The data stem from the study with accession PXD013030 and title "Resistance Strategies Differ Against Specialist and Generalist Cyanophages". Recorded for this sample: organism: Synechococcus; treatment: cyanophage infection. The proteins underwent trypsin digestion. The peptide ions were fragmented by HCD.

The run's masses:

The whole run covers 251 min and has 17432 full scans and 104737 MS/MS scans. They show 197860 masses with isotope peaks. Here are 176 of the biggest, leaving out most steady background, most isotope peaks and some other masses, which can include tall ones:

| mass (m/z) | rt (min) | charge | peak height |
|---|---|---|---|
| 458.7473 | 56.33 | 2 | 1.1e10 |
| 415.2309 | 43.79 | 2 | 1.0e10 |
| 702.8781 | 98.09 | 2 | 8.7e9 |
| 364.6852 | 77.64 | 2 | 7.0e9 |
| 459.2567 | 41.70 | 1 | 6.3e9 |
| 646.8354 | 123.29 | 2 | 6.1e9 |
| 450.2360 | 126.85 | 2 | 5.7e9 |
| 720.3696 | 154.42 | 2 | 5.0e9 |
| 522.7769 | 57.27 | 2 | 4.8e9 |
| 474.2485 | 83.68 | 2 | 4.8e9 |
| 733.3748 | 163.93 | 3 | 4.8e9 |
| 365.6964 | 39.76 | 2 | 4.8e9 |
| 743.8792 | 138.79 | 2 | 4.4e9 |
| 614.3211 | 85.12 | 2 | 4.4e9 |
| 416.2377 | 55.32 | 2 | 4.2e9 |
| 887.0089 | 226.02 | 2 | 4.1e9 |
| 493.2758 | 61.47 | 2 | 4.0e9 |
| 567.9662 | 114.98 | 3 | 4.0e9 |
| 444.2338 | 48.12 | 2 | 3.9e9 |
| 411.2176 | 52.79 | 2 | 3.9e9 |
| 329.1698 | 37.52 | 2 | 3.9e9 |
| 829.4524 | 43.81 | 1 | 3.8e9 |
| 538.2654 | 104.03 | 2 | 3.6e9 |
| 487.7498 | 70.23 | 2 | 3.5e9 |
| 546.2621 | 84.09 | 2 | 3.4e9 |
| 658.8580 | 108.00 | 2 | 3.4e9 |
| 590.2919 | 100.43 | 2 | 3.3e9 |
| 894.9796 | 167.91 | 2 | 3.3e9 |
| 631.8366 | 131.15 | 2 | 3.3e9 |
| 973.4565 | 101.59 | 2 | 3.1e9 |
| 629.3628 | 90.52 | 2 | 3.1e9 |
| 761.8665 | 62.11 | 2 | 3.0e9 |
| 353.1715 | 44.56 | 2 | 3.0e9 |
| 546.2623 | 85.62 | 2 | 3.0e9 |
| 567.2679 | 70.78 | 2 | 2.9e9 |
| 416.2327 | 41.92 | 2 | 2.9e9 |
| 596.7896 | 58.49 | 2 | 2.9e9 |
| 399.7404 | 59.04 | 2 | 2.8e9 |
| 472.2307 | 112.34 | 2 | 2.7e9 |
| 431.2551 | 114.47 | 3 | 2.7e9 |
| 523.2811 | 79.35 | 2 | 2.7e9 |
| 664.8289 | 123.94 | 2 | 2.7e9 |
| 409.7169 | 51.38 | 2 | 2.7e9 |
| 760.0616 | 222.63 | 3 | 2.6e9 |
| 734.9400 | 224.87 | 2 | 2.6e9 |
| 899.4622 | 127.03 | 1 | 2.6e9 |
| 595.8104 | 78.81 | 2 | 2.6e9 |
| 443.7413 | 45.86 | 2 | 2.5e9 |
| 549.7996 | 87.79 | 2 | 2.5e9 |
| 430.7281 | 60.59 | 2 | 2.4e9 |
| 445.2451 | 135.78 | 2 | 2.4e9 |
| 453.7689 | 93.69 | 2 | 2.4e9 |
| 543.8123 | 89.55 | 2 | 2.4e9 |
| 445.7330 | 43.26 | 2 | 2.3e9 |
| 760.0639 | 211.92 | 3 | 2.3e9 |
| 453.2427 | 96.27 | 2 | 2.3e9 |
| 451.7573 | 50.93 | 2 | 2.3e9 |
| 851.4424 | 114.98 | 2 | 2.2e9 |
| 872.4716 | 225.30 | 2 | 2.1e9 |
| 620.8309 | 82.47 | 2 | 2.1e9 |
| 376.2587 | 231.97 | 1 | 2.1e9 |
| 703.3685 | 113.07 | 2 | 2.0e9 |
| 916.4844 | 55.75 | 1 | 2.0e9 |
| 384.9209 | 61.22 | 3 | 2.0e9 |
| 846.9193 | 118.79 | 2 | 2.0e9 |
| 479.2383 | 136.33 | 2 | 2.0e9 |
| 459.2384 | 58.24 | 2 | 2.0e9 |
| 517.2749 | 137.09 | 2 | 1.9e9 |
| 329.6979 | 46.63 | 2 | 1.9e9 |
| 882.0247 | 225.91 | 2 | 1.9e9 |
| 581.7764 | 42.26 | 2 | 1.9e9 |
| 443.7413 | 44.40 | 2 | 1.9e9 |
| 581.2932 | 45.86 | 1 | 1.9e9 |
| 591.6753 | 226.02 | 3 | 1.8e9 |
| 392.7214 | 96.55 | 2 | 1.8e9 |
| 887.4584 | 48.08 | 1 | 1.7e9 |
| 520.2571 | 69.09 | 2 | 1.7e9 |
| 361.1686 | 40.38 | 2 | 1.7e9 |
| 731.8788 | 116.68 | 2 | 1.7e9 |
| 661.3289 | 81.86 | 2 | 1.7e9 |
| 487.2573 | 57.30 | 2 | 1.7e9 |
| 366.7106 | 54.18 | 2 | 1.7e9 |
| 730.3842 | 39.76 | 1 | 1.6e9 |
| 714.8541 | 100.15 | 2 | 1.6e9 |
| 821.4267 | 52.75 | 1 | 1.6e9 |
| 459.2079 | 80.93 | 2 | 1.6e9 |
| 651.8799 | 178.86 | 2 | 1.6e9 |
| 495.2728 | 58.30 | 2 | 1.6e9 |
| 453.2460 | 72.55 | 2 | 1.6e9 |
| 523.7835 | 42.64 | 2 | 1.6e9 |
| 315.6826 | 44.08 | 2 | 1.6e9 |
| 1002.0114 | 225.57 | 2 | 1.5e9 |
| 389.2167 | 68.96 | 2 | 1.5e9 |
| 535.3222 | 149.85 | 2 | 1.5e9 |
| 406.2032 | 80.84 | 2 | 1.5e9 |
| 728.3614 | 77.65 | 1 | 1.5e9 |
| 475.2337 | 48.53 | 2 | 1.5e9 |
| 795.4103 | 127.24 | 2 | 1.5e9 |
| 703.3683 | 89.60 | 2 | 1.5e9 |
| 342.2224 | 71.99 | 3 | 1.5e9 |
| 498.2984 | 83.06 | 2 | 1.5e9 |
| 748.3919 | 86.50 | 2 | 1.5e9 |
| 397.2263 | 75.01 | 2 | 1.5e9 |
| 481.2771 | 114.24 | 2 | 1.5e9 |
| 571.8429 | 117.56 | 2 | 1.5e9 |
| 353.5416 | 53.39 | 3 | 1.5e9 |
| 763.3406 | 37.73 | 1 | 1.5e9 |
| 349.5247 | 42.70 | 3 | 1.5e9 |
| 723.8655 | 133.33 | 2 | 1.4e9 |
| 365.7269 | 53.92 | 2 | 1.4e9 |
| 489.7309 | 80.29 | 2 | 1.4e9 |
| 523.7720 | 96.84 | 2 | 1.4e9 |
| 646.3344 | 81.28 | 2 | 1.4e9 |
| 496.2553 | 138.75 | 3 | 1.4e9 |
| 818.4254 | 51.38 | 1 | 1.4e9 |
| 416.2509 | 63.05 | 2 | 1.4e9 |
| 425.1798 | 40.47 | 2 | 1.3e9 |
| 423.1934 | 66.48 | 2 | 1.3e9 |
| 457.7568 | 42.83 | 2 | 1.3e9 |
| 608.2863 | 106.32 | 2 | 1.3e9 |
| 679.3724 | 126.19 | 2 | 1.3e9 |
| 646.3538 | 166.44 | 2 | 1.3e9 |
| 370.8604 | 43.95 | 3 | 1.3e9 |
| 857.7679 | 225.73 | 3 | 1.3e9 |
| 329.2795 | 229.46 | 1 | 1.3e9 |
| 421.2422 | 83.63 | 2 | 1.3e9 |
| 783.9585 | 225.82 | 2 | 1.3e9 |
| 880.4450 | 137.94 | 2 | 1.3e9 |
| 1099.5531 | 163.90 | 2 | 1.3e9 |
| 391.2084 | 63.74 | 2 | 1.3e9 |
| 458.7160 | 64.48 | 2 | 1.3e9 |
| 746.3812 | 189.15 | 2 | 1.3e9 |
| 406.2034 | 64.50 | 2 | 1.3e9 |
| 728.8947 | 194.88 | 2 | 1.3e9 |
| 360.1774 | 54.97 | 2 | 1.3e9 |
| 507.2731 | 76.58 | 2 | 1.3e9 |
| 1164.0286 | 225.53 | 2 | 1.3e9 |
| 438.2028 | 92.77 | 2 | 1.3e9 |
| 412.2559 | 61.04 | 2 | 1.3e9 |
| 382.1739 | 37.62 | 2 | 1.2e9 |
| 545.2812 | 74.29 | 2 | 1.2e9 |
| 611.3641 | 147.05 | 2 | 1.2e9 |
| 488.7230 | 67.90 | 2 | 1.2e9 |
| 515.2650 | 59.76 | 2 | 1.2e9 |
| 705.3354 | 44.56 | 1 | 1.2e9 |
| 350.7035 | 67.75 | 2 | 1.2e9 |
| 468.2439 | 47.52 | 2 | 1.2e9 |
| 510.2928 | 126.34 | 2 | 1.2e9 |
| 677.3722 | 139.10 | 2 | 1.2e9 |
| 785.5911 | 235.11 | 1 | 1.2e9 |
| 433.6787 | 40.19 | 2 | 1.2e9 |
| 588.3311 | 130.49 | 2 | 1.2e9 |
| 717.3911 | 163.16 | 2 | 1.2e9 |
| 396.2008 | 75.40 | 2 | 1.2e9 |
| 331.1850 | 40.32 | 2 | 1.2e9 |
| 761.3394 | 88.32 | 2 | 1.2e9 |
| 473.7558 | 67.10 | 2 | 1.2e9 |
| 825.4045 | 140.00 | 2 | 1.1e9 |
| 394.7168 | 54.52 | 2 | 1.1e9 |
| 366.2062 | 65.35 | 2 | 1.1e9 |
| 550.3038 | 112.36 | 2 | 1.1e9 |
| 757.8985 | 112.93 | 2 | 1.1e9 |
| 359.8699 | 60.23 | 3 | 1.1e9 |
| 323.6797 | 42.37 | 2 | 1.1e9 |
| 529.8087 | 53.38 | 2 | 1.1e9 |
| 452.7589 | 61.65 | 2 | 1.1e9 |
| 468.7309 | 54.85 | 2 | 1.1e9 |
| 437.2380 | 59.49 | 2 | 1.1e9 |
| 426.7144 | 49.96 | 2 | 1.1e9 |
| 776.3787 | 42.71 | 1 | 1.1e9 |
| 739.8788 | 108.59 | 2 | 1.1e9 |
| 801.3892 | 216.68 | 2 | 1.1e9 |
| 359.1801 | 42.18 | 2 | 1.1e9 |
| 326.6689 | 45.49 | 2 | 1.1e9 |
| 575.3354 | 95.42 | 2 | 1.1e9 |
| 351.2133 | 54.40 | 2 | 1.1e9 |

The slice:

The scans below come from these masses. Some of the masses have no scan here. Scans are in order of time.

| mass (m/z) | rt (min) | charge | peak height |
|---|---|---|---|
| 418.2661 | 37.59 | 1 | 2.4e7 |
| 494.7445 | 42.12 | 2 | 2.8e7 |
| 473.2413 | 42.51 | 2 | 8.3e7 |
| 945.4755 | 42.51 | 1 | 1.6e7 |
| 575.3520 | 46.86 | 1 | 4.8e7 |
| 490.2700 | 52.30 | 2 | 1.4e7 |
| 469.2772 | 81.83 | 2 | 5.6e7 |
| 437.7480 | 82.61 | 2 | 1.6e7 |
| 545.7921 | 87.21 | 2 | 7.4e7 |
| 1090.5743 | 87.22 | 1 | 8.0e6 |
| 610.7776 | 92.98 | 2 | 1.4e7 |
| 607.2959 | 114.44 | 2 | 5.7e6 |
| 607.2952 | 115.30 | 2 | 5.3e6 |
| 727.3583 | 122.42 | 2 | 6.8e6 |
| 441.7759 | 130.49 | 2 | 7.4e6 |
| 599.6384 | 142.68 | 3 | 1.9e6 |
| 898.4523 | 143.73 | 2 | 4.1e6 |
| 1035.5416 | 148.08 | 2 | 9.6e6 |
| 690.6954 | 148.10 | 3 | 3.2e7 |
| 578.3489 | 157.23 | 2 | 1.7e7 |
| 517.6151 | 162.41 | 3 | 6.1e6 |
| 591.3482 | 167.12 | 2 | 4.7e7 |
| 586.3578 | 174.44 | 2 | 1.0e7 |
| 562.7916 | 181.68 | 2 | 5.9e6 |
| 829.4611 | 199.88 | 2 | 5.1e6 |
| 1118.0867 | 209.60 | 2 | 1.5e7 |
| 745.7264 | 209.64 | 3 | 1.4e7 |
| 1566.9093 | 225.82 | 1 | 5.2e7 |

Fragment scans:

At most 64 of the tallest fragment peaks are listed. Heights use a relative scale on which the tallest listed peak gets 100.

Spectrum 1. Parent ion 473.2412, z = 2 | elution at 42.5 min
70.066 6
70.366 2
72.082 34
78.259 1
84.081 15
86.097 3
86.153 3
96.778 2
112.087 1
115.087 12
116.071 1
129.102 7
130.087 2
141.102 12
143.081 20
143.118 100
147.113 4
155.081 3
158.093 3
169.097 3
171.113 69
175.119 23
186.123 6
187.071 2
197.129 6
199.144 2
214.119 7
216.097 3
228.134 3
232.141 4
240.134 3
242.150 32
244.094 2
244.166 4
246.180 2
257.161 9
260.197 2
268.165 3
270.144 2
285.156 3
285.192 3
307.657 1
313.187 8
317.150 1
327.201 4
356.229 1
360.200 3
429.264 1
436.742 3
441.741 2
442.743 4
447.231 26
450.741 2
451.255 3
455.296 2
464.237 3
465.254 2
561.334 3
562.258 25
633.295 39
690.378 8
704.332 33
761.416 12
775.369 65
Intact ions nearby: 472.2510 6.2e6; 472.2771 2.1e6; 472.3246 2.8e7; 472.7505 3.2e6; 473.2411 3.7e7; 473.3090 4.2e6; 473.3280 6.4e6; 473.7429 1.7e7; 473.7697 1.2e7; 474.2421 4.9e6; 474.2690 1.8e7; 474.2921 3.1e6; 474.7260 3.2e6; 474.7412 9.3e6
Identified fragments:
m/z 175.119: y1
m/z 232.141: y2
m/z 360.200: y3
m/z 447.231: y4
m/z 562.258: y5
m/z 633.295: y6
m/z 317.150: y6^2
m/z 704.332: y7
m/z 775.369: y8
m/z 171.113: b2
m/z 242.150: b3
m/z 313.187: b4
m/z 158.093: y1-17
m/z 143.118: a2
m/z 285.192: a4
m/z 464.237: precursor-18^2
m/z 115.087: internal AA-28
m/z 143.081: internal AA
m/z 187.071: internal AD
m/z 214.119: internal AAA
m/z 216.097: internal SQ
m/z 72.082: immonium V
m/z 112.087: immonium R-17
Candidate: AVAAADSQGR [near certain, 99%]

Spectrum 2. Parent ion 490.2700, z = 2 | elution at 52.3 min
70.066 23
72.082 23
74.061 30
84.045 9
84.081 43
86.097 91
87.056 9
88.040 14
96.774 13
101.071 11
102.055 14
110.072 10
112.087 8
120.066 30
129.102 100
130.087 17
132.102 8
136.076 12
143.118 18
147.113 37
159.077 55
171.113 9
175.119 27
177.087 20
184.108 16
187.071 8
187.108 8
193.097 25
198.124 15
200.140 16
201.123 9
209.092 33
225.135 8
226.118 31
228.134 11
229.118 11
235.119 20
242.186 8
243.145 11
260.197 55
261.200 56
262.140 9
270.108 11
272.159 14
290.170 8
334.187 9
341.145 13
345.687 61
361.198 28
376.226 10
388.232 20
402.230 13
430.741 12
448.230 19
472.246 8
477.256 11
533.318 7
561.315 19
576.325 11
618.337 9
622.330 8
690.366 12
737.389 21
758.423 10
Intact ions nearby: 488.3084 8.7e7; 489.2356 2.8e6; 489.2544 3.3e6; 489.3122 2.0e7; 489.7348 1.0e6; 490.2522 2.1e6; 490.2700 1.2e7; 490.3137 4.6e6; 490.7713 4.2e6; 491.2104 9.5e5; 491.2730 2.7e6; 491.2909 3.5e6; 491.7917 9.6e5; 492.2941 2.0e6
Identified fragments:
m/z 120.066: y1
m/z 177.087: y2
m/z 290.170: y3
m/z 737.389: y7
m/z 243.145: b2
m/z 477.256: b4
m/z 576.325: b5
m/z 690.366: b6
m/z 345.687: b6^2
m/z 402.230: b7^2
m/z 430.741: b8^2
m/z 102.055: y1-18
m/z 159.077: y2-18
m/z 272.159: y3-18
m/z 622.330: y6-18
m/z 225.135: b2-18
m/z 226.118: b2-17
m/z 87.056: a1
m/z 334.187: internal PHV
m/z 448.230: internal PHVN
m/z 561.315: internal PHVNI
m/z 618.337: internal PHVNIG
m/z 70.066: immonium P
m/z 72.082: immonium V
m/z 74.061: immonium T
m/z 84.081: immonium K-17
m/z 86.097: immonium L/I
m/z 110.072: immonium H
Candidate: NKPHVNIGT [near certain, 99%]

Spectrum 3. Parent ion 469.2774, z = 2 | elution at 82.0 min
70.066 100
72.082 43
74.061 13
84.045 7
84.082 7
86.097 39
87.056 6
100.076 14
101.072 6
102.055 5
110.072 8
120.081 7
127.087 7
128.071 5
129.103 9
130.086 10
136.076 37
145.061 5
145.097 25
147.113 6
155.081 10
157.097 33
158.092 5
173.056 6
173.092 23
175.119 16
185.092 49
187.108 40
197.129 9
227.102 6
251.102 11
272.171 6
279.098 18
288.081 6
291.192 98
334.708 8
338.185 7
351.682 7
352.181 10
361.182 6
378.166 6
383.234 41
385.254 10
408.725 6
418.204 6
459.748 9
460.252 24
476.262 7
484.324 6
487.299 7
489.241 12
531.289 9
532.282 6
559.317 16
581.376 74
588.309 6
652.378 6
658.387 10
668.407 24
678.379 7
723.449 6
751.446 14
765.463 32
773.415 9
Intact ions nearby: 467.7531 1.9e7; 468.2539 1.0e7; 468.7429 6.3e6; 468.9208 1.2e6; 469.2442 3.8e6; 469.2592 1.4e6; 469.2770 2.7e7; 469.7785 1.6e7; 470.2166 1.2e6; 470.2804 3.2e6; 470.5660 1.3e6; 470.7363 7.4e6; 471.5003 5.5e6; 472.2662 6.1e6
Identified fragments:
m/z 175.119: y1
m/z 272.171: y2
m/z 385.254: y3
m/z 484.324: y4
m/z 581.376: y5
m/z 291.192: y5^2
m/z 668.407: y6
m/z 334.708: y6^2
m/z 765.463: y7
m/z 383.234: y7^2
m/z 173.092: b2
m/z 158.092: y1-17
m/z 155.081: b2-18
m/z 145.097: a2
m/z 157.097: internal PS-28
m/z 185.092: internal PS
m/z 197.129: internal PV
m/z 70.066: immonium P
m/z 72.082: immonium V
m/z 74.061: immonium T
m/z 86.097: immonium L/I
Candidate: ATPSPVLPR [near certain, 99%]

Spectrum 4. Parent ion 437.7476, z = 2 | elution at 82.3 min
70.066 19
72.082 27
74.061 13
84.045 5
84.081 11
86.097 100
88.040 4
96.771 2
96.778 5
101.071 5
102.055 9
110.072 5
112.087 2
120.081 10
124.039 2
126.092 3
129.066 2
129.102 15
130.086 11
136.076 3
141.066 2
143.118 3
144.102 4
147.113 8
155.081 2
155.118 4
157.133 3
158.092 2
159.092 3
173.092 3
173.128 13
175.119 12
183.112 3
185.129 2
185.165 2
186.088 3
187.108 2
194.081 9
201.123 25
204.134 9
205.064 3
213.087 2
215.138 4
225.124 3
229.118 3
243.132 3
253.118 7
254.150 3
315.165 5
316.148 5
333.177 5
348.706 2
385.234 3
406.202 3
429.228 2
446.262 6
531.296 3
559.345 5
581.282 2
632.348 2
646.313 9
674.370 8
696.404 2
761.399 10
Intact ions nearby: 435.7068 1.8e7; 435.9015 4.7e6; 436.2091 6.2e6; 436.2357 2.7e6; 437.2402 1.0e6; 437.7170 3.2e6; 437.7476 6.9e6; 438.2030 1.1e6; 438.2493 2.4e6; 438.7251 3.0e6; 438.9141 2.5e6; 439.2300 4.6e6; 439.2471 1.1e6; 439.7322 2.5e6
Identified fragments:
m/z 147.113: y1
m/z 204.134: y2
m/z 333.177: y3
m/z 446.262: y4
m/z 559.345: y5
m/z 674.370: y6
m/z 761.399: y7
m/z 201.123: b2
m/z 316.148: b3
m/z 129.102: y1-18
m/z 130.086: y1-17
m/z 187.108: y2-17
m/z 315.165: y3-18
m/z 183.112: b2-18
m/z 173.128: a2
m/z 215.138: internal IE-28
m/z 225.124: internal IE-18
m/z 229.118: internal DI
m/z 243.132: internal IE
m/z 429.228: internal SDII
m/z 84.045: immonium E-18
m/z 84.081: immonium K-17
m/z 86.097: immonium L/I
m/z 88.040: immonium D
m/z 102.055: immonium E
Candidate: LSDIIEGK [near certain, 99%]

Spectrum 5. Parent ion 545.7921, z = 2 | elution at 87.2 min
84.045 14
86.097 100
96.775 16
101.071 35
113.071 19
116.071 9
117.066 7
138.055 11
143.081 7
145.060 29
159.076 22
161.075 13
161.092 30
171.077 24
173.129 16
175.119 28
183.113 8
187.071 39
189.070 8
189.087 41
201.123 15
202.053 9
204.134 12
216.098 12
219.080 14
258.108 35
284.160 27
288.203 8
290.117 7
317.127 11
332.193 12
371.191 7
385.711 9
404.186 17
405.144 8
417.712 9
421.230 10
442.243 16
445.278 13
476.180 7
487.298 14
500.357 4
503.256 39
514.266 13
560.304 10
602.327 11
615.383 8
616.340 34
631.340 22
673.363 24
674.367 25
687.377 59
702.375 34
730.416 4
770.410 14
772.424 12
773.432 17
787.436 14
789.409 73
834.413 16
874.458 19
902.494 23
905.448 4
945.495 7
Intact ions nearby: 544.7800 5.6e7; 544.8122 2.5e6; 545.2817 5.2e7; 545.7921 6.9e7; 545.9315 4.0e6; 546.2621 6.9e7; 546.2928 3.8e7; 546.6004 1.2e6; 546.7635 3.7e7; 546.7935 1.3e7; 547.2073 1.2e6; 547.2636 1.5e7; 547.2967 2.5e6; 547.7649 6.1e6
Identified fragments:
m/z 175.119: y1
m/z 631.340: y5
m/z 789.409: y7
m/z 902.494: y8
m/z 189.087: b2
m/z 171.077: b2-18
m/z 284.160: b3-18
m/z 161.092: a2
m/z 84.045: immonium E-18
m/z 86.097: immonium L/I
Candidate: STLTGELVDR [very likely, 90%]
Apparently also in the isolation window: GMQVADAQLR, charge 2, m/z 544.78; its peaks: b2 189.070, y2 288.203, b3 317.127, y4 487.298, y5 602.327, y6 673.363, y7 772.424

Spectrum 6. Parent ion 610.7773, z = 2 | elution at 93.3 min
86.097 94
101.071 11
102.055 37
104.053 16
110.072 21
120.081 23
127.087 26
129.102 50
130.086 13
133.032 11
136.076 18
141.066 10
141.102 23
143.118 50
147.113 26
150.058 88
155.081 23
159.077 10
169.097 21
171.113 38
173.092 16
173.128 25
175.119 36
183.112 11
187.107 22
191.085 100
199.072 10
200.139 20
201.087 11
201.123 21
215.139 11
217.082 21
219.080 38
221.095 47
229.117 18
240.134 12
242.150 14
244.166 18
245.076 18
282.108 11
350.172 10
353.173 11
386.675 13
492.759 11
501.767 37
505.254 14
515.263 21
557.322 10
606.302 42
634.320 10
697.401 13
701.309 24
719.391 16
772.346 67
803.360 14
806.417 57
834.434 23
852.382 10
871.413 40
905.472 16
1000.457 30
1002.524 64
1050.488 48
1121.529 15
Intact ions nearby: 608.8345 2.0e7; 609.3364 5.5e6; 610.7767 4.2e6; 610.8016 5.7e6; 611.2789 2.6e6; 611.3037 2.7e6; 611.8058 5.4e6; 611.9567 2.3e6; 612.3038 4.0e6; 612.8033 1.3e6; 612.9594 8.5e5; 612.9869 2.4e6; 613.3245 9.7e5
Identified fragments:
m/z 150.058: y1
m/z 221.095: y2
m/z 701.309: b7
m/z 772.346: b8
m/z 386.675: b8^2
m/z 871.413: b9
m/z 1000.457: b10
m/z 102.055: immonium E
m/z 104.053: immonium M
Candidate: KDEADAAAVEAM [very likely, 90%]

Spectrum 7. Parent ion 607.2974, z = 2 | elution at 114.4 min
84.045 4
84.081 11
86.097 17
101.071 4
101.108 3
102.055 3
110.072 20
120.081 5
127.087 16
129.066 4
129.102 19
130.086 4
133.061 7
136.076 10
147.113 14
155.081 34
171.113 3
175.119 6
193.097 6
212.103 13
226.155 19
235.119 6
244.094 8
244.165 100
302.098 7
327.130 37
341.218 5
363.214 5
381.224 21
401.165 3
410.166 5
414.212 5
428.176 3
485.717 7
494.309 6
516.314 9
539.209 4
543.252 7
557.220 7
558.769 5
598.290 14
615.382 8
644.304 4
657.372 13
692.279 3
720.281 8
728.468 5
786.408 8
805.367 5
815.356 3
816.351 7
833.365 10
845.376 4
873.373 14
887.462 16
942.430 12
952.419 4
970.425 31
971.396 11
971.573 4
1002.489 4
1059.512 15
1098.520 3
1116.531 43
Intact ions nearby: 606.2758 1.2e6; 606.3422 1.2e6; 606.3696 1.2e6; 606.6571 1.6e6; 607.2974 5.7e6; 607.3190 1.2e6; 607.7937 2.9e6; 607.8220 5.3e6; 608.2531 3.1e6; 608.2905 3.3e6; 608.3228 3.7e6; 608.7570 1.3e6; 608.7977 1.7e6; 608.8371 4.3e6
Identified fragments:
m/z 147.113: y1
m/z 244.165: y2
m/z 381.224: y3
m/z 494.309: y4
m/z 657.372: y5
m/z 786.408: y6
m/z 887.462: y7
m/z 1002.489: y8
m/z 1059.512: y9
m/z 1116.531: y10
m/z 558.769: y10^2
m/z 155.081: b2
m/z 212.103: b3
m/z 327.130: b4
m/z 428.176: b5
m/z 557.220: b6
m/z 720.281: b7
m/z 833.365: b8
m/z 970.425: b9
m/z 485.717: b9^2
m/z 129.102: y1-18
m/z 130.086: y1-17
m/z 226.155: y2-18
m/z 363.214: y3-18
m/z 1098.520: y10-18
m/z 410.166: b5-18
m/z 539.209: b6-18
m/z 815.356: b8-18
m/z 952.419: b9-18
m/z 127.087: a2
m/z 692.279: a7
m/z 805.367: a8
m/z 942.430: a9
m/z 598.290: precursor-18^2
m/z 235.119: internal HP
m/z 414.212: internal YLH
m/z 543.252: internal EYLH
m/z 84.045: immonium E-18
m/z 84.081: immonium K-17
m/z 86.097: immonium L/I
m/z 101.108: immonium K
m/z 102.055: immonium E
m/z 110.072: immonium H
m/z 136.076: immonium Y
Candidate: PGGDTEYLHPK [near certain, 99%]

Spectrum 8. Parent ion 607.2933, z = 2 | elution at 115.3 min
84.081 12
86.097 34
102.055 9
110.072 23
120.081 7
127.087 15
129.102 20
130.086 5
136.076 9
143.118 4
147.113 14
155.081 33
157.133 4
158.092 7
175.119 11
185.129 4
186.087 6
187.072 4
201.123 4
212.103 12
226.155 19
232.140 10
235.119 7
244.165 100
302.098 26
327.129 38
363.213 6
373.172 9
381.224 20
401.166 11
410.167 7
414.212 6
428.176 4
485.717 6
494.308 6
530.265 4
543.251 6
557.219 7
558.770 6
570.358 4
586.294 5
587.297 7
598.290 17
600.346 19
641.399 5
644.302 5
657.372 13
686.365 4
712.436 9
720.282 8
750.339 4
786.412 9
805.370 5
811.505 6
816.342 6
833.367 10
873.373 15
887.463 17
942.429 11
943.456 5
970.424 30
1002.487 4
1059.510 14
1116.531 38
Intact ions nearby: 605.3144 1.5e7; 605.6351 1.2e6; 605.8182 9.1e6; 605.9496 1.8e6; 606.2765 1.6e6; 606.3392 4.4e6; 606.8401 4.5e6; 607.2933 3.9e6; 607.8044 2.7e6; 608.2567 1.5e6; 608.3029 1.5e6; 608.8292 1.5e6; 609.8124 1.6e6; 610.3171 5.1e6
The same precursor as scan 7. Recurring here: that scan's y4, y5, y6, y7, y8, y9, y10 and y10^2.
Identified fragments:
m/z 147.113: y1
m/z 244.165: y2
m/z 381.224: y3
m/z 494.308: y4
m/z 657.372: y5
m/z 786.412: y6
m/z 887.463: y7
m/z 1002.487: y8
m/z 1059.510: y9
m/z 1116.531: y10
m/z 558.770: y10^2
m/z 155.081: b2
m/z 212.103: b3
m/z 327.129: b4
m/z 428.176: b5
m/z 557.219: b6
m/z 720.282: b7
m/z 833.367: b8
m/z 970.424: b9
m/z 485.717: b9^2
m/z 129.102: y1-18
m/z 130.086: y1-17
m/z 226.155: y2-18
m/z 363.213: y3-18
m/z 410.167: b5-18
m/z 127.087: a2
m/z 805.370: a8
m/z 942.429: a9
m/z 598.290: precursor-18^2
m/z 235.119: internal HP
m/z 414.212: internal YLH
m/z 543.251: internal EYLH
m/z 84.081: immonium K-17
m/z 86.097: immonium L/I
m/z 102.055: immonium E
m/z 110.072: immonium H
m/z 136.076: immonium Y
Candidate: PGGDTEYLHPK [very likely, 90%]

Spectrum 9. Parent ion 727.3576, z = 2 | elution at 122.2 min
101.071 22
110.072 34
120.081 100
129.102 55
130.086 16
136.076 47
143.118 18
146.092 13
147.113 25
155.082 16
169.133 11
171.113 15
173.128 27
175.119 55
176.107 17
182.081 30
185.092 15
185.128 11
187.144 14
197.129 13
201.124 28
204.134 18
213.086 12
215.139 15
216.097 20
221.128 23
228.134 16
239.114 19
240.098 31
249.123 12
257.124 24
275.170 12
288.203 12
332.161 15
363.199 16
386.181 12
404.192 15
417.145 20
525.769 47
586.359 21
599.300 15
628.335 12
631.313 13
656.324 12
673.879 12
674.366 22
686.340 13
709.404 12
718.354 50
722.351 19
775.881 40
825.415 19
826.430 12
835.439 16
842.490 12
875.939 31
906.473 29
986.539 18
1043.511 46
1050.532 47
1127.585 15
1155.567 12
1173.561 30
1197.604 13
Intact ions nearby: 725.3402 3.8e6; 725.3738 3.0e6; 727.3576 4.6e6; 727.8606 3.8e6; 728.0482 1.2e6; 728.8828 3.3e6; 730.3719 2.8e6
Identified fragments:
m/z 147.113: y1
m/z 204.134: y2
m/z 275.170: y3
m/z 586.359: y6
m/z 1050.532: y10
m/z 525.769: y10^2
m/z 1197.604: y11
m/z 599.300: y11^2
m/z 257.124: b2
m/z 404.192: b3
m/z 129.102: y1-18
m/z 130.086: y1-17
m/z 986.539: y10-64
m/z 239.114: b2-18
m/z 240.098: b2-17
m/z 386.181: b3-18
m/z 101.071: a1
m/z 718.354: precursor-18^2
m/z 120.081: immonium F
m/z 136.076: immonium Y
Candidate: QQFPGM[Oxidation]YPTLAGK [very likely, 90%]

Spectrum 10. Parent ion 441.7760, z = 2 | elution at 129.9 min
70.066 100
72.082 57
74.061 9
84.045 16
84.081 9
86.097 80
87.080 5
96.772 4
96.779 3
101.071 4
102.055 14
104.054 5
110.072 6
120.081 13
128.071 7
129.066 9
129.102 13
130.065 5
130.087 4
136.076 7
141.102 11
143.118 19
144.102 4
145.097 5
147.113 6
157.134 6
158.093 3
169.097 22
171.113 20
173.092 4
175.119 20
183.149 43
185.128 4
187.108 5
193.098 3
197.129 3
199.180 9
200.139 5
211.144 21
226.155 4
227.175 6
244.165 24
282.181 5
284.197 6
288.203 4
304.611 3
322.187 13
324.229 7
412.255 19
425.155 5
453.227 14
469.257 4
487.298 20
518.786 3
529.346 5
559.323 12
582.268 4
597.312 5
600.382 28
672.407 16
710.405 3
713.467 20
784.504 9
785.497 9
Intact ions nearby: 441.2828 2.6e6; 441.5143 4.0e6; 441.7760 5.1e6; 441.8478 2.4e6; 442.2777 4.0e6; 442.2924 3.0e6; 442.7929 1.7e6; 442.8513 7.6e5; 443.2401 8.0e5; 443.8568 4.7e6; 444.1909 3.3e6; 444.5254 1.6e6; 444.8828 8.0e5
Identified fragments:
m/z 147.113: y1
m/z 244.165: y2
m/z 412.255: y4
m/z 559.323: y5
m/z 672.407: y6
m/z 785.497: y7
m/z 211.144: b2
m/z 324.229: b3
m/z 129.102: y1-18
m/z 130.087: y1-17
m/z 226.155: y2-18
m/z 183.149: a2
m/z 141.102: internal PA-28
m/z 169.097: internal PA
m/z 199.180: internal IL-28
m/z 227.175: internal IL
m/z 70.066: immonium P
m/z 84.081: immonium K-17
m/z 86.097: immonium L/I
m/z 120.081: immonium F
Candidate: PILFPAPK [near certain, 99%]

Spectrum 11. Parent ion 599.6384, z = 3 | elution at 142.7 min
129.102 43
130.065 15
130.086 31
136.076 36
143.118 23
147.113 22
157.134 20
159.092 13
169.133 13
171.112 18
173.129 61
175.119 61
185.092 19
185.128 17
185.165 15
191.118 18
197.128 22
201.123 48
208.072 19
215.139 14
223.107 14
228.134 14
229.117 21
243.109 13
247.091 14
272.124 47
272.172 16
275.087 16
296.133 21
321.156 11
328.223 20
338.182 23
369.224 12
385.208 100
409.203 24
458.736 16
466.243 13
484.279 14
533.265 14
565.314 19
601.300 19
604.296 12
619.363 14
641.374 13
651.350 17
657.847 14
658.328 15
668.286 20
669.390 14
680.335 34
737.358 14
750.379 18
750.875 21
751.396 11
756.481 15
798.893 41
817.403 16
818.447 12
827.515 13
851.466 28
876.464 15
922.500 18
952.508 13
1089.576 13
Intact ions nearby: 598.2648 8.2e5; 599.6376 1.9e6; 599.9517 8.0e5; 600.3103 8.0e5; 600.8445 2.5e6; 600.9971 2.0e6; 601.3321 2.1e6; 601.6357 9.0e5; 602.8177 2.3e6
Identified fragments:
m/z 175.119: y1
m/z 338.182: y2
m/z 466.243: y4
m/z 565.314: y5
m/z 680.335: y6
m/z 817.403: y7
m/z 409.203: y7^2
m/z 458.736: y8^2
m/z 601.300: y11^2
m/z 657.847: y12^2
m/z 750.875: y13^2
m/z 296.133: b3
m/z 321.156: y2-17
m/z 228.134: internal VGA
m/z 272.124: internal DVG
m/z 385.208: internal GLDV
m/z 136.076: immonium Y
m/z 159.092: immonium W
Candidate: TGHWLGLDVHDVGAYR as its M+1 isotope [near certain, 99%]

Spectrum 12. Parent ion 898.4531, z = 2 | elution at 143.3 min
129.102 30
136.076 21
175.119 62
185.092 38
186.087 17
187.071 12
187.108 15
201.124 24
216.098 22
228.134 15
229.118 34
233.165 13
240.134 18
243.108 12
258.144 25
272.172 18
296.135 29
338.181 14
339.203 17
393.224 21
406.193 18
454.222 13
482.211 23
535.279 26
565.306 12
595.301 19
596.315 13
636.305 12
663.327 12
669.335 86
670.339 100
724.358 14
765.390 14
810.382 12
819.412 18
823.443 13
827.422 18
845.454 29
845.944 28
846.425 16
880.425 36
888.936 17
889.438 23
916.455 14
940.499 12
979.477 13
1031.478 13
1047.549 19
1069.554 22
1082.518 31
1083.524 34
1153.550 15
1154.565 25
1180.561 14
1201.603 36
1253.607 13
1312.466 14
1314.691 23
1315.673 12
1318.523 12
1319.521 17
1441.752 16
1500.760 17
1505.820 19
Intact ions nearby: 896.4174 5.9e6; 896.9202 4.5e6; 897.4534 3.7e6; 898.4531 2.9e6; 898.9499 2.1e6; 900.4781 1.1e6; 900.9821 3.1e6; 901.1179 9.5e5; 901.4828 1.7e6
Identified fragments:
m/z 175.119: y1
m/z 338.181: y2
m/z 565.306: y5
m/z 916.455: y8
m/z 1031.478: y9
m/z 1201.603: y11
m/z 1314.691: y12
m/z 1500.760: y13
m/z 819.412: y14^2
m/z 296.135: b3
m/z 482.211: b4
m/z 595.301: b5
m/z 765.390: b7
m/z 880.425: b8
m/z 979.477: b9
m/z 810.382: y14-18^2
m/z 454.222: a4
m/z 889.438: precursor-18^2
m/z 228.134: internal VGA
m/z 136.076: immonium Y
m/z 1315.673: y12 iso1
Candidate: TGHWLGLDVHDVGAYR [very likely, 90%]

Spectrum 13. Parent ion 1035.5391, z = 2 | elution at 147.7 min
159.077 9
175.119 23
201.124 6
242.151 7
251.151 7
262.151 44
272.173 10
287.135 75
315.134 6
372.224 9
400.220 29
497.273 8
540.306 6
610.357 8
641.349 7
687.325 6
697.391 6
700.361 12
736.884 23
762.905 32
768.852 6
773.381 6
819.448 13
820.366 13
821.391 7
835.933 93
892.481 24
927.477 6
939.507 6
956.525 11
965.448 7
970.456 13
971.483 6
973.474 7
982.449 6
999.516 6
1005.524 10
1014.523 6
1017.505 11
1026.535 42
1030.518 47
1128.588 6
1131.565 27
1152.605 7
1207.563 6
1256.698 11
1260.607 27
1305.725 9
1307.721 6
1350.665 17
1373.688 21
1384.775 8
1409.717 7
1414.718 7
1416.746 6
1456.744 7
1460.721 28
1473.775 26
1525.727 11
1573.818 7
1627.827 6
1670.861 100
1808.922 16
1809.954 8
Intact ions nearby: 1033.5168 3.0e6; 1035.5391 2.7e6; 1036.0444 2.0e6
Identified fragments:
m/z 175.119: y1
m/z 262.151: y2
m/z 1030.518: y9
m/z 1131.565: y10
m/z 1260.607: y11
m/z 1373.688: y12
m/z 1460.721: y13
m/z 1573.818: y14
m/z 1670.861: y15
m/z 835.933: y15^2
m/z 892.481: y16^2
m/z 159.077: b2
m/z 287.135: b3
m/z 400.220: b4
m/z 497.273: b5
m/z 610.357: b6
m/z 697.391: b7
m/z 939.507: b9
m/z 1307.721: b13
m/z 1808.922: b17
m/z 372.224: a4
m/z 1026.535: precursor-18^2
m/z 201.124: internal IS
m/z 242.151: internal QL
m/z 540.306: internal PISLE
m/z 641.349: internal PISLET
m/z 1809.954: b17 iso1
Candidate: SAQLPISLETPIGKEEDSR [near certain, 99%]

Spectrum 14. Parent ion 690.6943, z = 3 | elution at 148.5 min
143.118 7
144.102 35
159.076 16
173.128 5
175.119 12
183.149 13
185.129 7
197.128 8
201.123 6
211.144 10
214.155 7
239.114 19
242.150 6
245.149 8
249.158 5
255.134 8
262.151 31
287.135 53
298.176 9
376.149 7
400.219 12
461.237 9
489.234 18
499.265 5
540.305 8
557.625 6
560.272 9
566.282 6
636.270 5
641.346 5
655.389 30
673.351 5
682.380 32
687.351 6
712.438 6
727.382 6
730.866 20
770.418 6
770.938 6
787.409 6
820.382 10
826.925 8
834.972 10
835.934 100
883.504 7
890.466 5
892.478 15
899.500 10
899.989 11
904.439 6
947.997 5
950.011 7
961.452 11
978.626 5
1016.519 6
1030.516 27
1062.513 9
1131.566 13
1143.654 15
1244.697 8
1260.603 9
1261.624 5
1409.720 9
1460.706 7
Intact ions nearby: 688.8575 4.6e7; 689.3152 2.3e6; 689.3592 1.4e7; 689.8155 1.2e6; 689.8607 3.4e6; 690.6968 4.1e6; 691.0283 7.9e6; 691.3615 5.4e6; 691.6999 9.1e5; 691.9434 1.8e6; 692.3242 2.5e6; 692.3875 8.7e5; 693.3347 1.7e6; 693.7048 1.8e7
The same neutral mass as scan 13, in a different charge state. The peaks in common include that scan's b4, y1, y2, y9, y10, y11, y15^2 and y16^2.
Identified fragments:
m/z 175.119: y1
m/z 262.151: y2
m/z 820.382: y7
m/z 1030.516: y9
m/z 1131.566: y10
m/z 566.282: y10^2
m/z 1260.603: y11
m/z 687.351: y12^2
m/z 730.866: y13^2
m/z 787.409: y14^2
m/z 835.934: y15^2
m/z 892.478: y16^2
m/z 159.076: b2
m/z 287.135: b3
m/z 400.219: b4
m/z 826.925: y15-18^2
m/z 947.997: y17-17^2
m/z 173.128: internal IS-28
m/z 183.149: internal LP-28
m/z 201.123: internal IS
m/z 211.144: internal LP
m/z 214.155: internal QL-28
m/z 242.150: internal QL
m/z 298.176: internal PIS
m/z 540.305: internal PISLE
m/z 641.346: internal PISLET
m/z 1261.624: y11 iso1
Candidate: SAQLPISLETPIGKEEDSR [near certain, 99%]

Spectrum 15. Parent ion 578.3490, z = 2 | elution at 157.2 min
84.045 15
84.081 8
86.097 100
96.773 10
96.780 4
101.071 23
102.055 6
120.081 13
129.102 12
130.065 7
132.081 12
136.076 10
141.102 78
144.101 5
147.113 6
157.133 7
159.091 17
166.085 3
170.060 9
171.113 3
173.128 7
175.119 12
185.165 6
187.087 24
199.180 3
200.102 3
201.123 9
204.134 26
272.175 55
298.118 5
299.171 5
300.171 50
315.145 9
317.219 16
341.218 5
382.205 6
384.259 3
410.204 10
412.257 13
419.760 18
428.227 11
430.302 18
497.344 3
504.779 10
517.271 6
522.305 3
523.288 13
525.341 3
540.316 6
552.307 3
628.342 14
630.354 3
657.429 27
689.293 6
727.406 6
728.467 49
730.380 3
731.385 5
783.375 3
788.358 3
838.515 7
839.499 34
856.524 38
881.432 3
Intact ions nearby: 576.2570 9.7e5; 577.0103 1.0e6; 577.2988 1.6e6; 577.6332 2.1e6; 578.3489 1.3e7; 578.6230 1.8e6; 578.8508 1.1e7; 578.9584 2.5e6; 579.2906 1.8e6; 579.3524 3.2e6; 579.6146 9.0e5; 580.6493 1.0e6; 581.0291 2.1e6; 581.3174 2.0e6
Identified fragments:
m/z 147.113: y1
m/z 204.134: y2
m/z 317.219: y3
m/z 430.302: y4
m/z 657.429: y7
m/z 728.467: y8
m/z 856.524: y9
m/z 300.171: b2
m/z 428.227: b3
m/z 129.102: y1-18
m/z 272.175: a2
m/z 171.113: internal AV
m/z 200.102: internal QA
m/z 299.171: internal AGAV
m/z 315.145: internal WQ
m/z 341.218: internal GAVL
m/z 84.045: immonium Q-17
m/z 84.081: immonium K-17
m/z 86.097: immonium L/I
m/z 101.071: immonium Q
m/z 159.091: immonium W
Candidate: LWQAGAVLLGK [near certain, 99%]

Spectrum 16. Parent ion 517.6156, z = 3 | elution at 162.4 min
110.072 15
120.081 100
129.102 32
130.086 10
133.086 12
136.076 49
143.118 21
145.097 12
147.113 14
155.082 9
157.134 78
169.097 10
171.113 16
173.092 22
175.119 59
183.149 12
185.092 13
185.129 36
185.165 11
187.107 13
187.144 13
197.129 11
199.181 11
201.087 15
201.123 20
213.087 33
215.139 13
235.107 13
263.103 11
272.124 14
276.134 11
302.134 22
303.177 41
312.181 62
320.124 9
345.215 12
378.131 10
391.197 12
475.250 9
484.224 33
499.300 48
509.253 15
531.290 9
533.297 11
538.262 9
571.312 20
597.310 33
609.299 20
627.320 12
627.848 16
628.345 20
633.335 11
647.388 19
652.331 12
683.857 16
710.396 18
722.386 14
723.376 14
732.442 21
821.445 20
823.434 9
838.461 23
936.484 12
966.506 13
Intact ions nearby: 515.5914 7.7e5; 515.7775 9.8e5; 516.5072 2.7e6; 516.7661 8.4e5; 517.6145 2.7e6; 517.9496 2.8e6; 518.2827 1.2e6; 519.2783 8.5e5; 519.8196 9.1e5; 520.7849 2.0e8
Identified fragments:
m/z 175.119: y1
m/z 312.181: y2
m/z 484.224: y4
m/z 597.310: y5
m/z 710.396: y6
m/z 838.461: y7
m/z 966.506: y8
m/z 533.297: y9^2
m/z 633.335: y11^2
m/z 683.857: y12^2
m/z 185.129: b2
m/z 475.250: y8-17^2
m/z 823.434: b8-18
m/z 157.134: a2
m/z 302.134: internal TAE
m/z 110.072: immonium H
Candidate: ALTAEVQQLLGDHR [toss-up, 50%]; or AITAEVQQLLGDHR [toss-up, 50%]
The I/L forms fit the peaks equally well.

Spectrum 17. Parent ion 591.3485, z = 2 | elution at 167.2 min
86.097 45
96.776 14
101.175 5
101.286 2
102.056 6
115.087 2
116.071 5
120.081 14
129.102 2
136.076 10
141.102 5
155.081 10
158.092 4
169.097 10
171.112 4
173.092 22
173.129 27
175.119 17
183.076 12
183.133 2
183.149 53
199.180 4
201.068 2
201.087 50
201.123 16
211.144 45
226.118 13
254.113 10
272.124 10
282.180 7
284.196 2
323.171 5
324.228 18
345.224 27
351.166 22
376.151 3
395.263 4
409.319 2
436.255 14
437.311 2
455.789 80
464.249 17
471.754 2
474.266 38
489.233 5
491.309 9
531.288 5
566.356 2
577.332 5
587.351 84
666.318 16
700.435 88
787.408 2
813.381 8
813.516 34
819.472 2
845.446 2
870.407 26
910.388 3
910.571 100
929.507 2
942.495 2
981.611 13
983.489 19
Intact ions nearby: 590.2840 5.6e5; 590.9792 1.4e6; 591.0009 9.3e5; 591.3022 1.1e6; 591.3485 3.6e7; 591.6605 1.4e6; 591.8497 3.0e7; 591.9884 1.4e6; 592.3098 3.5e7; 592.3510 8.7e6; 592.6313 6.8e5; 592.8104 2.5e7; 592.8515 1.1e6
Identified fragments:
m/z 175.119: y1
m/z 345.224: y3
m/z 474.266: y4
m/z 587.351: y5
m/z 700.435: y6
m/z 813.516: y7
m/z 910.571: y8
m/z 455.789: y8^2
m/z 981.611: y9
m/z 491.309: y9^2
m/z 201.087: b2
m/z 272.124: b3
m/z 158.092: y1-17
m/z 183.076: b2-18
m/z 254.113: b3-18
m/z 351.166: b4-18
m/z 464.249: b5-18
m/z 577.332: b6-18
m/z 102.056: a1
m/z 173.092: a2
m/z 141.102: internal AP-28
m/z 169.097: internal AP
m/z 171.112: internal GL
m/z 183.149: internal PL-28
m/z 211.144: internal PL
m/z 282.180: internal APL
m/z 324.228: internal PLL
m/z 395.263: internal APLL
m/z 437.311: internal PLLL
m/z 566.356: internal PLLLE
m/z 86.097: immonium L/I
Candidate: EAAPLLLEGLR [near certain, 99%]

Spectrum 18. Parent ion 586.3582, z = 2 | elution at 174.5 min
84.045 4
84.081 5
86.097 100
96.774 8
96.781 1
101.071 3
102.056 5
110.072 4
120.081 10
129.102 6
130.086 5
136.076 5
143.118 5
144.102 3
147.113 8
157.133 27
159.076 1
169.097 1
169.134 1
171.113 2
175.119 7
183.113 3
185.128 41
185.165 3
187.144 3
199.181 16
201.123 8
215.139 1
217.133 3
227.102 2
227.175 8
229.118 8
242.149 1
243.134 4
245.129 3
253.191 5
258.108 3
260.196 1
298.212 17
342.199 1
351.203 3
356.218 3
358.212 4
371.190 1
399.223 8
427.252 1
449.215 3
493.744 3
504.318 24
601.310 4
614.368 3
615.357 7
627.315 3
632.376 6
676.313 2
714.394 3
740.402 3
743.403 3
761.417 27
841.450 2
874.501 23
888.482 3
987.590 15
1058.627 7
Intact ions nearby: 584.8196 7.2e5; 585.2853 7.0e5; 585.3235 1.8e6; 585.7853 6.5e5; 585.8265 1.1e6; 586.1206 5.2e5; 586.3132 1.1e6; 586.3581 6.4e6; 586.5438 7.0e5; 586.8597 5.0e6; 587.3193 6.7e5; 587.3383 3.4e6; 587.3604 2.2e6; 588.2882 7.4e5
Identified fragments:
m/z 147.113: y1
m/z 260.196: y2
m/z 504.318: y4
m/z 632.376: y5
m/z 761.417: y6
m/z 874.501: y7
m/z 987.590: y8
m/z 1058.627: y9
m/z 185.128: b2
m/z 298.212: b3
m/z 129.102: y1-18
m/z 130.086: y1-17
m/z 743.403: y6-18
m/z 157.133: a2
m/z 199.181: internal LL-28
m/z 215.139: internal LE-28
m/z 217.133: internal PF-28
m/z 227.175: internal LL
m/z 243.134: internal LE
m/z 245.129: internal PF
m/z 258.108: internal EQ
m/z 356.218: internal LLE
m/z 358.212: internal PFI
m/z 371.190: internal LEQ
m/z 427.252: internal ALLE
m/z 84.045: immonium E-18
m/z 84.081: immonium K-17
m/z 86.097: immonium L/I
m/z 101.071: immonium Q
m/z 102.056: immonium E
m/z 120.081: immonium F
Candidate: LALLEQPFIK [near certain, 99%]

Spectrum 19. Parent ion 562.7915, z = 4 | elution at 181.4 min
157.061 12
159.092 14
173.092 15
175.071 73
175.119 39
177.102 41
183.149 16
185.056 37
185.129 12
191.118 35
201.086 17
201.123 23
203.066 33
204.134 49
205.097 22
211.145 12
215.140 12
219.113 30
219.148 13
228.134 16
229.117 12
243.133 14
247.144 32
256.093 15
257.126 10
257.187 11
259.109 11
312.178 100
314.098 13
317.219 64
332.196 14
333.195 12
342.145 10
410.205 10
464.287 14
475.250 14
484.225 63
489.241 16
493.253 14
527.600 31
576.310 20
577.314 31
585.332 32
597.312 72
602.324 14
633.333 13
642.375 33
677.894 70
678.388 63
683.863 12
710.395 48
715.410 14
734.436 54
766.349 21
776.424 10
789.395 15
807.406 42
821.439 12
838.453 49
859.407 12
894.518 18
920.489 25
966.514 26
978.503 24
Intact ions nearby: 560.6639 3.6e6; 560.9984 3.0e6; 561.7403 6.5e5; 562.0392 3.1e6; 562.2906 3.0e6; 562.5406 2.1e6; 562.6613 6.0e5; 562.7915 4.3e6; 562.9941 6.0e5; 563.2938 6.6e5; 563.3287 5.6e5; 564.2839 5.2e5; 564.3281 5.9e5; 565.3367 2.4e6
Identified fragments:
m/z 175.119: y1
m/z 312.178: y2
m/z 597.312: y5
m/z 710.395: y6
m/z 838.453: y7
m/z 966.514: y8
m/z 633.333: y11^2
m/z 683.863: y12^2
m/z 475.250: y8-17^2
Candidate: NPSGQDVAITAEVQQLLGDHR [very likely, 90%]

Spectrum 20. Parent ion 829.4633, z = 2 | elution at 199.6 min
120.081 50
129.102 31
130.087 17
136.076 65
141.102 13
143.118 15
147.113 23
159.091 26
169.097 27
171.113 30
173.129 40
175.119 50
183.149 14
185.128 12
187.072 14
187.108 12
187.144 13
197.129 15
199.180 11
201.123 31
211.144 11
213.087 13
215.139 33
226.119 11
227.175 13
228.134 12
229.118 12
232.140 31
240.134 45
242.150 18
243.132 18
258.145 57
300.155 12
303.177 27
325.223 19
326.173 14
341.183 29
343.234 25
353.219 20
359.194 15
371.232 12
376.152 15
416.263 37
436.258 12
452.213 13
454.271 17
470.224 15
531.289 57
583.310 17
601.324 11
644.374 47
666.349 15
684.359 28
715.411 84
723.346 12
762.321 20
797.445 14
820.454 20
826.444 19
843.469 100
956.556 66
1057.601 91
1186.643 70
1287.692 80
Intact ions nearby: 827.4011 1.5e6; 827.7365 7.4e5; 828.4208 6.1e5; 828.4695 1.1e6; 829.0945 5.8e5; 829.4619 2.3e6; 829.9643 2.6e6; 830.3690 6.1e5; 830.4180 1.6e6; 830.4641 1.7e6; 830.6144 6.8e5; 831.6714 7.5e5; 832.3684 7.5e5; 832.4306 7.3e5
Identified fragments:
m/z 175.119: y1
m/z 232.140: y2
m/z 303.177: y3
m/z 416.263: y4
m/z 531.289: y5
m/z 644.374: y6
m/z 715.411: y7
m/z 843.469: y8
m/z 956.556: y9
m/z 1057.601: y10
m/z 1186.643: y11
m/z 1287.692: y12
m/z 171.113: b2
m/z 258.145: b3
m/z 371.232: b4
m/z 601.324: b6
m/z 826.444: y8-17
m/z 240.134: b3-18
m/z 353.219: b4-18
m/z 454.271: b5-18
m/z 583.310: b6-18
m/z 684.359: b7-18
m/z 797.445: b8-18
m/z 143.118: a2
m/z 343.234: a4
m/z 820.454: precursor-18^2
m/z 173.129: internal SL-28
m/z 185.128: internal AI
m/z 187.144: internal LT-28
m/z 197.129: internal LT-18
m/z 201.123: internal SL
m/z 215.139: internal LT
m/z 229.118: internal ID
m/z 242.150: internal LQ
m/z 300.155: internal AID
m/z 359.194: internal GSLT
Candidate: IGSLTETLQAIDLAGR [near certain, 99%]

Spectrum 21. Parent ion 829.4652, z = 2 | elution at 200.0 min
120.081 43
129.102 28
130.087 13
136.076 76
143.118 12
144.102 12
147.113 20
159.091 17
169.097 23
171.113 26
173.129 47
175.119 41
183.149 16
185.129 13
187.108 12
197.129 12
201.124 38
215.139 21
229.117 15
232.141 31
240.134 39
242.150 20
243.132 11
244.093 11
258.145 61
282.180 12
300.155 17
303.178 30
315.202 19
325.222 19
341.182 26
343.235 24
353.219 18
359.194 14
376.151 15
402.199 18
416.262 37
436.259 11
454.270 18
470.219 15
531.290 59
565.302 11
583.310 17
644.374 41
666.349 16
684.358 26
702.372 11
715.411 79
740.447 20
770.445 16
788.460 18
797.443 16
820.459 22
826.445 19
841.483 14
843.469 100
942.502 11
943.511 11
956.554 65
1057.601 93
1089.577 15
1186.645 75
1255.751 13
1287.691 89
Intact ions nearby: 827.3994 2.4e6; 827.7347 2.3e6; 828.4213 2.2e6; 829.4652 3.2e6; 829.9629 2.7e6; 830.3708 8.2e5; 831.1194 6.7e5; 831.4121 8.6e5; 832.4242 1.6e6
Same precursor as scan 20 and at about the same time. Shared peaks include scan 20's y5, y6, y7, y8, y9, y10, y11 and y12.
Identified fragments:
m/z 175.119: y1
m/z 232.141: y2
m/z 303.178: y3
m/z 416.262: y4
m/z 531.290: y5
m/z 644.374: y6
m/z 715.411: y7
m/z 843.469: y8
m/z 956.554: y9
m/z 1057.601: y10
m/z 1186.645: y11
m/z 1287.691: y12
m/z 171.113: b2
m/z 258.145: b3
m/z 702.372: b7
m/z 943.511: b9
m/z 826.445: y8-17
m/z 240.134: b3-18
m/z 353.219: b4-18
m/z 454.270: b5-18
m/z 583.310: b6-18
m/z 684.358: b7-18
m/z 797.443: b8-18
m/z 143.118: a2
m/z 820.459: precursor-18^2
m/z 173.129: internal SL-28
m/z 185.129: internal AI
m/z 197.129: internal LT-18
m/z 201.124: internal SL
m/z 215.139: internal LT
m/z 229.117: internal ID
m/z 242.150: internal LQ
m/z 300.155: internal AID
m/z 359.194: internal GSLT
Candidate: IGSLTETLQAIDLAGR [very likely, 90%]

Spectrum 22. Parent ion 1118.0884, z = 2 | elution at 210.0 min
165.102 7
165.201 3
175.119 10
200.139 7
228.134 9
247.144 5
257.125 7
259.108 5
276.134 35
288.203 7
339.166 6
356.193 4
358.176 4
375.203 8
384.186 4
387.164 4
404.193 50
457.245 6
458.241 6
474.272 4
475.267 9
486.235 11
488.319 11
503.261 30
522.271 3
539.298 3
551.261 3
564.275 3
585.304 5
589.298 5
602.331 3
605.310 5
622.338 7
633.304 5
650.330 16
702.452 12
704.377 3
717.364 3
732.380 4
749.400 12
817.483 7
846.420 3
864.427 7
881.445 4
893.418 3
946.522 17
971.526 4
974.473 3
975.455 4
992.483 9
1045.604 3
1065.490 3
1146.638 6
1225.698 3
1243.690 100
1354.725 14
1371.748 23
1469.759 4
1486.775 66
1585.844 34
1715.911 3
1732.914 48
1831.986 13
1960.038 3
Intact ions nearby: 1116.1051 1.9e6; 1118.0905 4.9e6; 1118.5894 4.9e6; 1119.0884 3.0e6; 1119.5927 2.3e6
Identified fragments:
m/z 175.119: y1
m/z 288.203: y2
m/z 488.319: y4
m/z 702.452: y6
m/z 817.483: y7
m/z 946.522: y8
m/z 1146.638: y10
m/z 1243.690: y11
m/z 1371.748: y12
m/z 1486.775: y13
m/z 1585.844: y14
m/z 1732.914: y15
m/z 1831.986: y16
m/z 1960.038: y17
m/z 276.134: b2
m/z 404.193: b3
m/z 503.261: b4
m/z 650.330: b5
m/z 749.400: b6
m/z 864.427: b7
m/z 992.483: b8
m/z 1354.725: y12-17
m/z 1469.759: y13-17
m/z 971.526: y17-18^2
m/z 259.108: b2-17
m/z 387.164: b3-17
m/z 486.235: b4-17
m/z 633.304: b5-17
m/z 846.420: b7-18
m/z 974.473: b8-18
m/z 975.455: b8-17
m/z 475.267: a4
m/z 622.338: a5
m/z 200.139: internal QV-28
m/z 228.134: internal QV
m/z 247.144: internal VF
m/z 257.125: internal QQ
m/z 356.193: internal QQV
m/z 375.203: internal QVF
m/z 474.272: internal QVFV
Candidate: FQQVFVDQPTVEDTISILR [near certain, 99%]

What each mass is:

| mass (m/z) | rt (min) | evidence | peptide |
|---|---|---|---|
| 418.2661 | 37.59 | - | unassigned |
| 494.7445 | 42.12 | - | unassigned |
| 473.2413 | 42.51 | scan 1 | AVAAADSQGR |
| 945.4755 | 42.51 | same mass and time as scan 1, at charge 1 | AVAAADSQGR |
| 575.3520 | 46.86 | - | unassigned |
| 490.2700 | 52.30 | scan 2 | NKPHVNIGT |
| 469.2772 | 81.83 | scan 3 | ATPSPVLPR |
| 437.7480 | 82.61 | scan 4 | LSDIIEGK |
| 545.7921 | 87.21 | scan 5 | STLTGELVDR |
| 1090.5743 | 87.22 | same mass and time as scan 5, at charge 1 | STLTGELVDR |
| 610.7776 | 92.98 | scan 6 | KDEADAAAVEAM |
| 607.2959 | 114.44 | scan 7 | PGGDTEYLHPK |
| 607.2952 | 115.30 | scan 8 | PGGDTEYLHPK |
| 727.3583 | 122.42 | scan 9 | QQFPGM[Oxidation]YPTLAGK |
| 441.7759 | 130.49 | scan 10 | PILFPAPK |
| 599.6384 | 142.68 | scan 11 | TGHWLGLDVHDVGAYR as its M+1 isotope |
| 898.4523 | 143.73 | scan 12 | TGHWLGLDVHDVGAYR |
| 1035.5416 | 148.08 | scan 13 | SAQLPISLETPIGKEEDSR |
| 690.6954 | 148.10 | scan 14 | SAQLPISLETPIGKEEDSR |
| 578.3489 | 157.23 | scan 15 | LWQAGAVLLGK |
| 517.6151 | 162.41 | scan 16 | ALTAEVQQLLGDHR (I or L uncertain) |
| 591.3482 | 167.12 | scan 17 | EAAPLLLEGLR |
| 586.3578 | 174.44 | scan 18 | LALLEQPFIK |
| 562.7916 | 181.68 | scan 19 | NPSGQDVAITAEVQQLLGDHR |
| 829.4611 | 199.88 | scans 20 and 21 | IGSLTETLQAIDLAGR |
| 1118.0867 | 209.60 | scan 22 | FQQVFVDQPTVEDTISILR |
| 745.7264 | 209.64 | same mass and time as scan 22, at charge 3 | FQQVFVDQPTVEDTISILR |
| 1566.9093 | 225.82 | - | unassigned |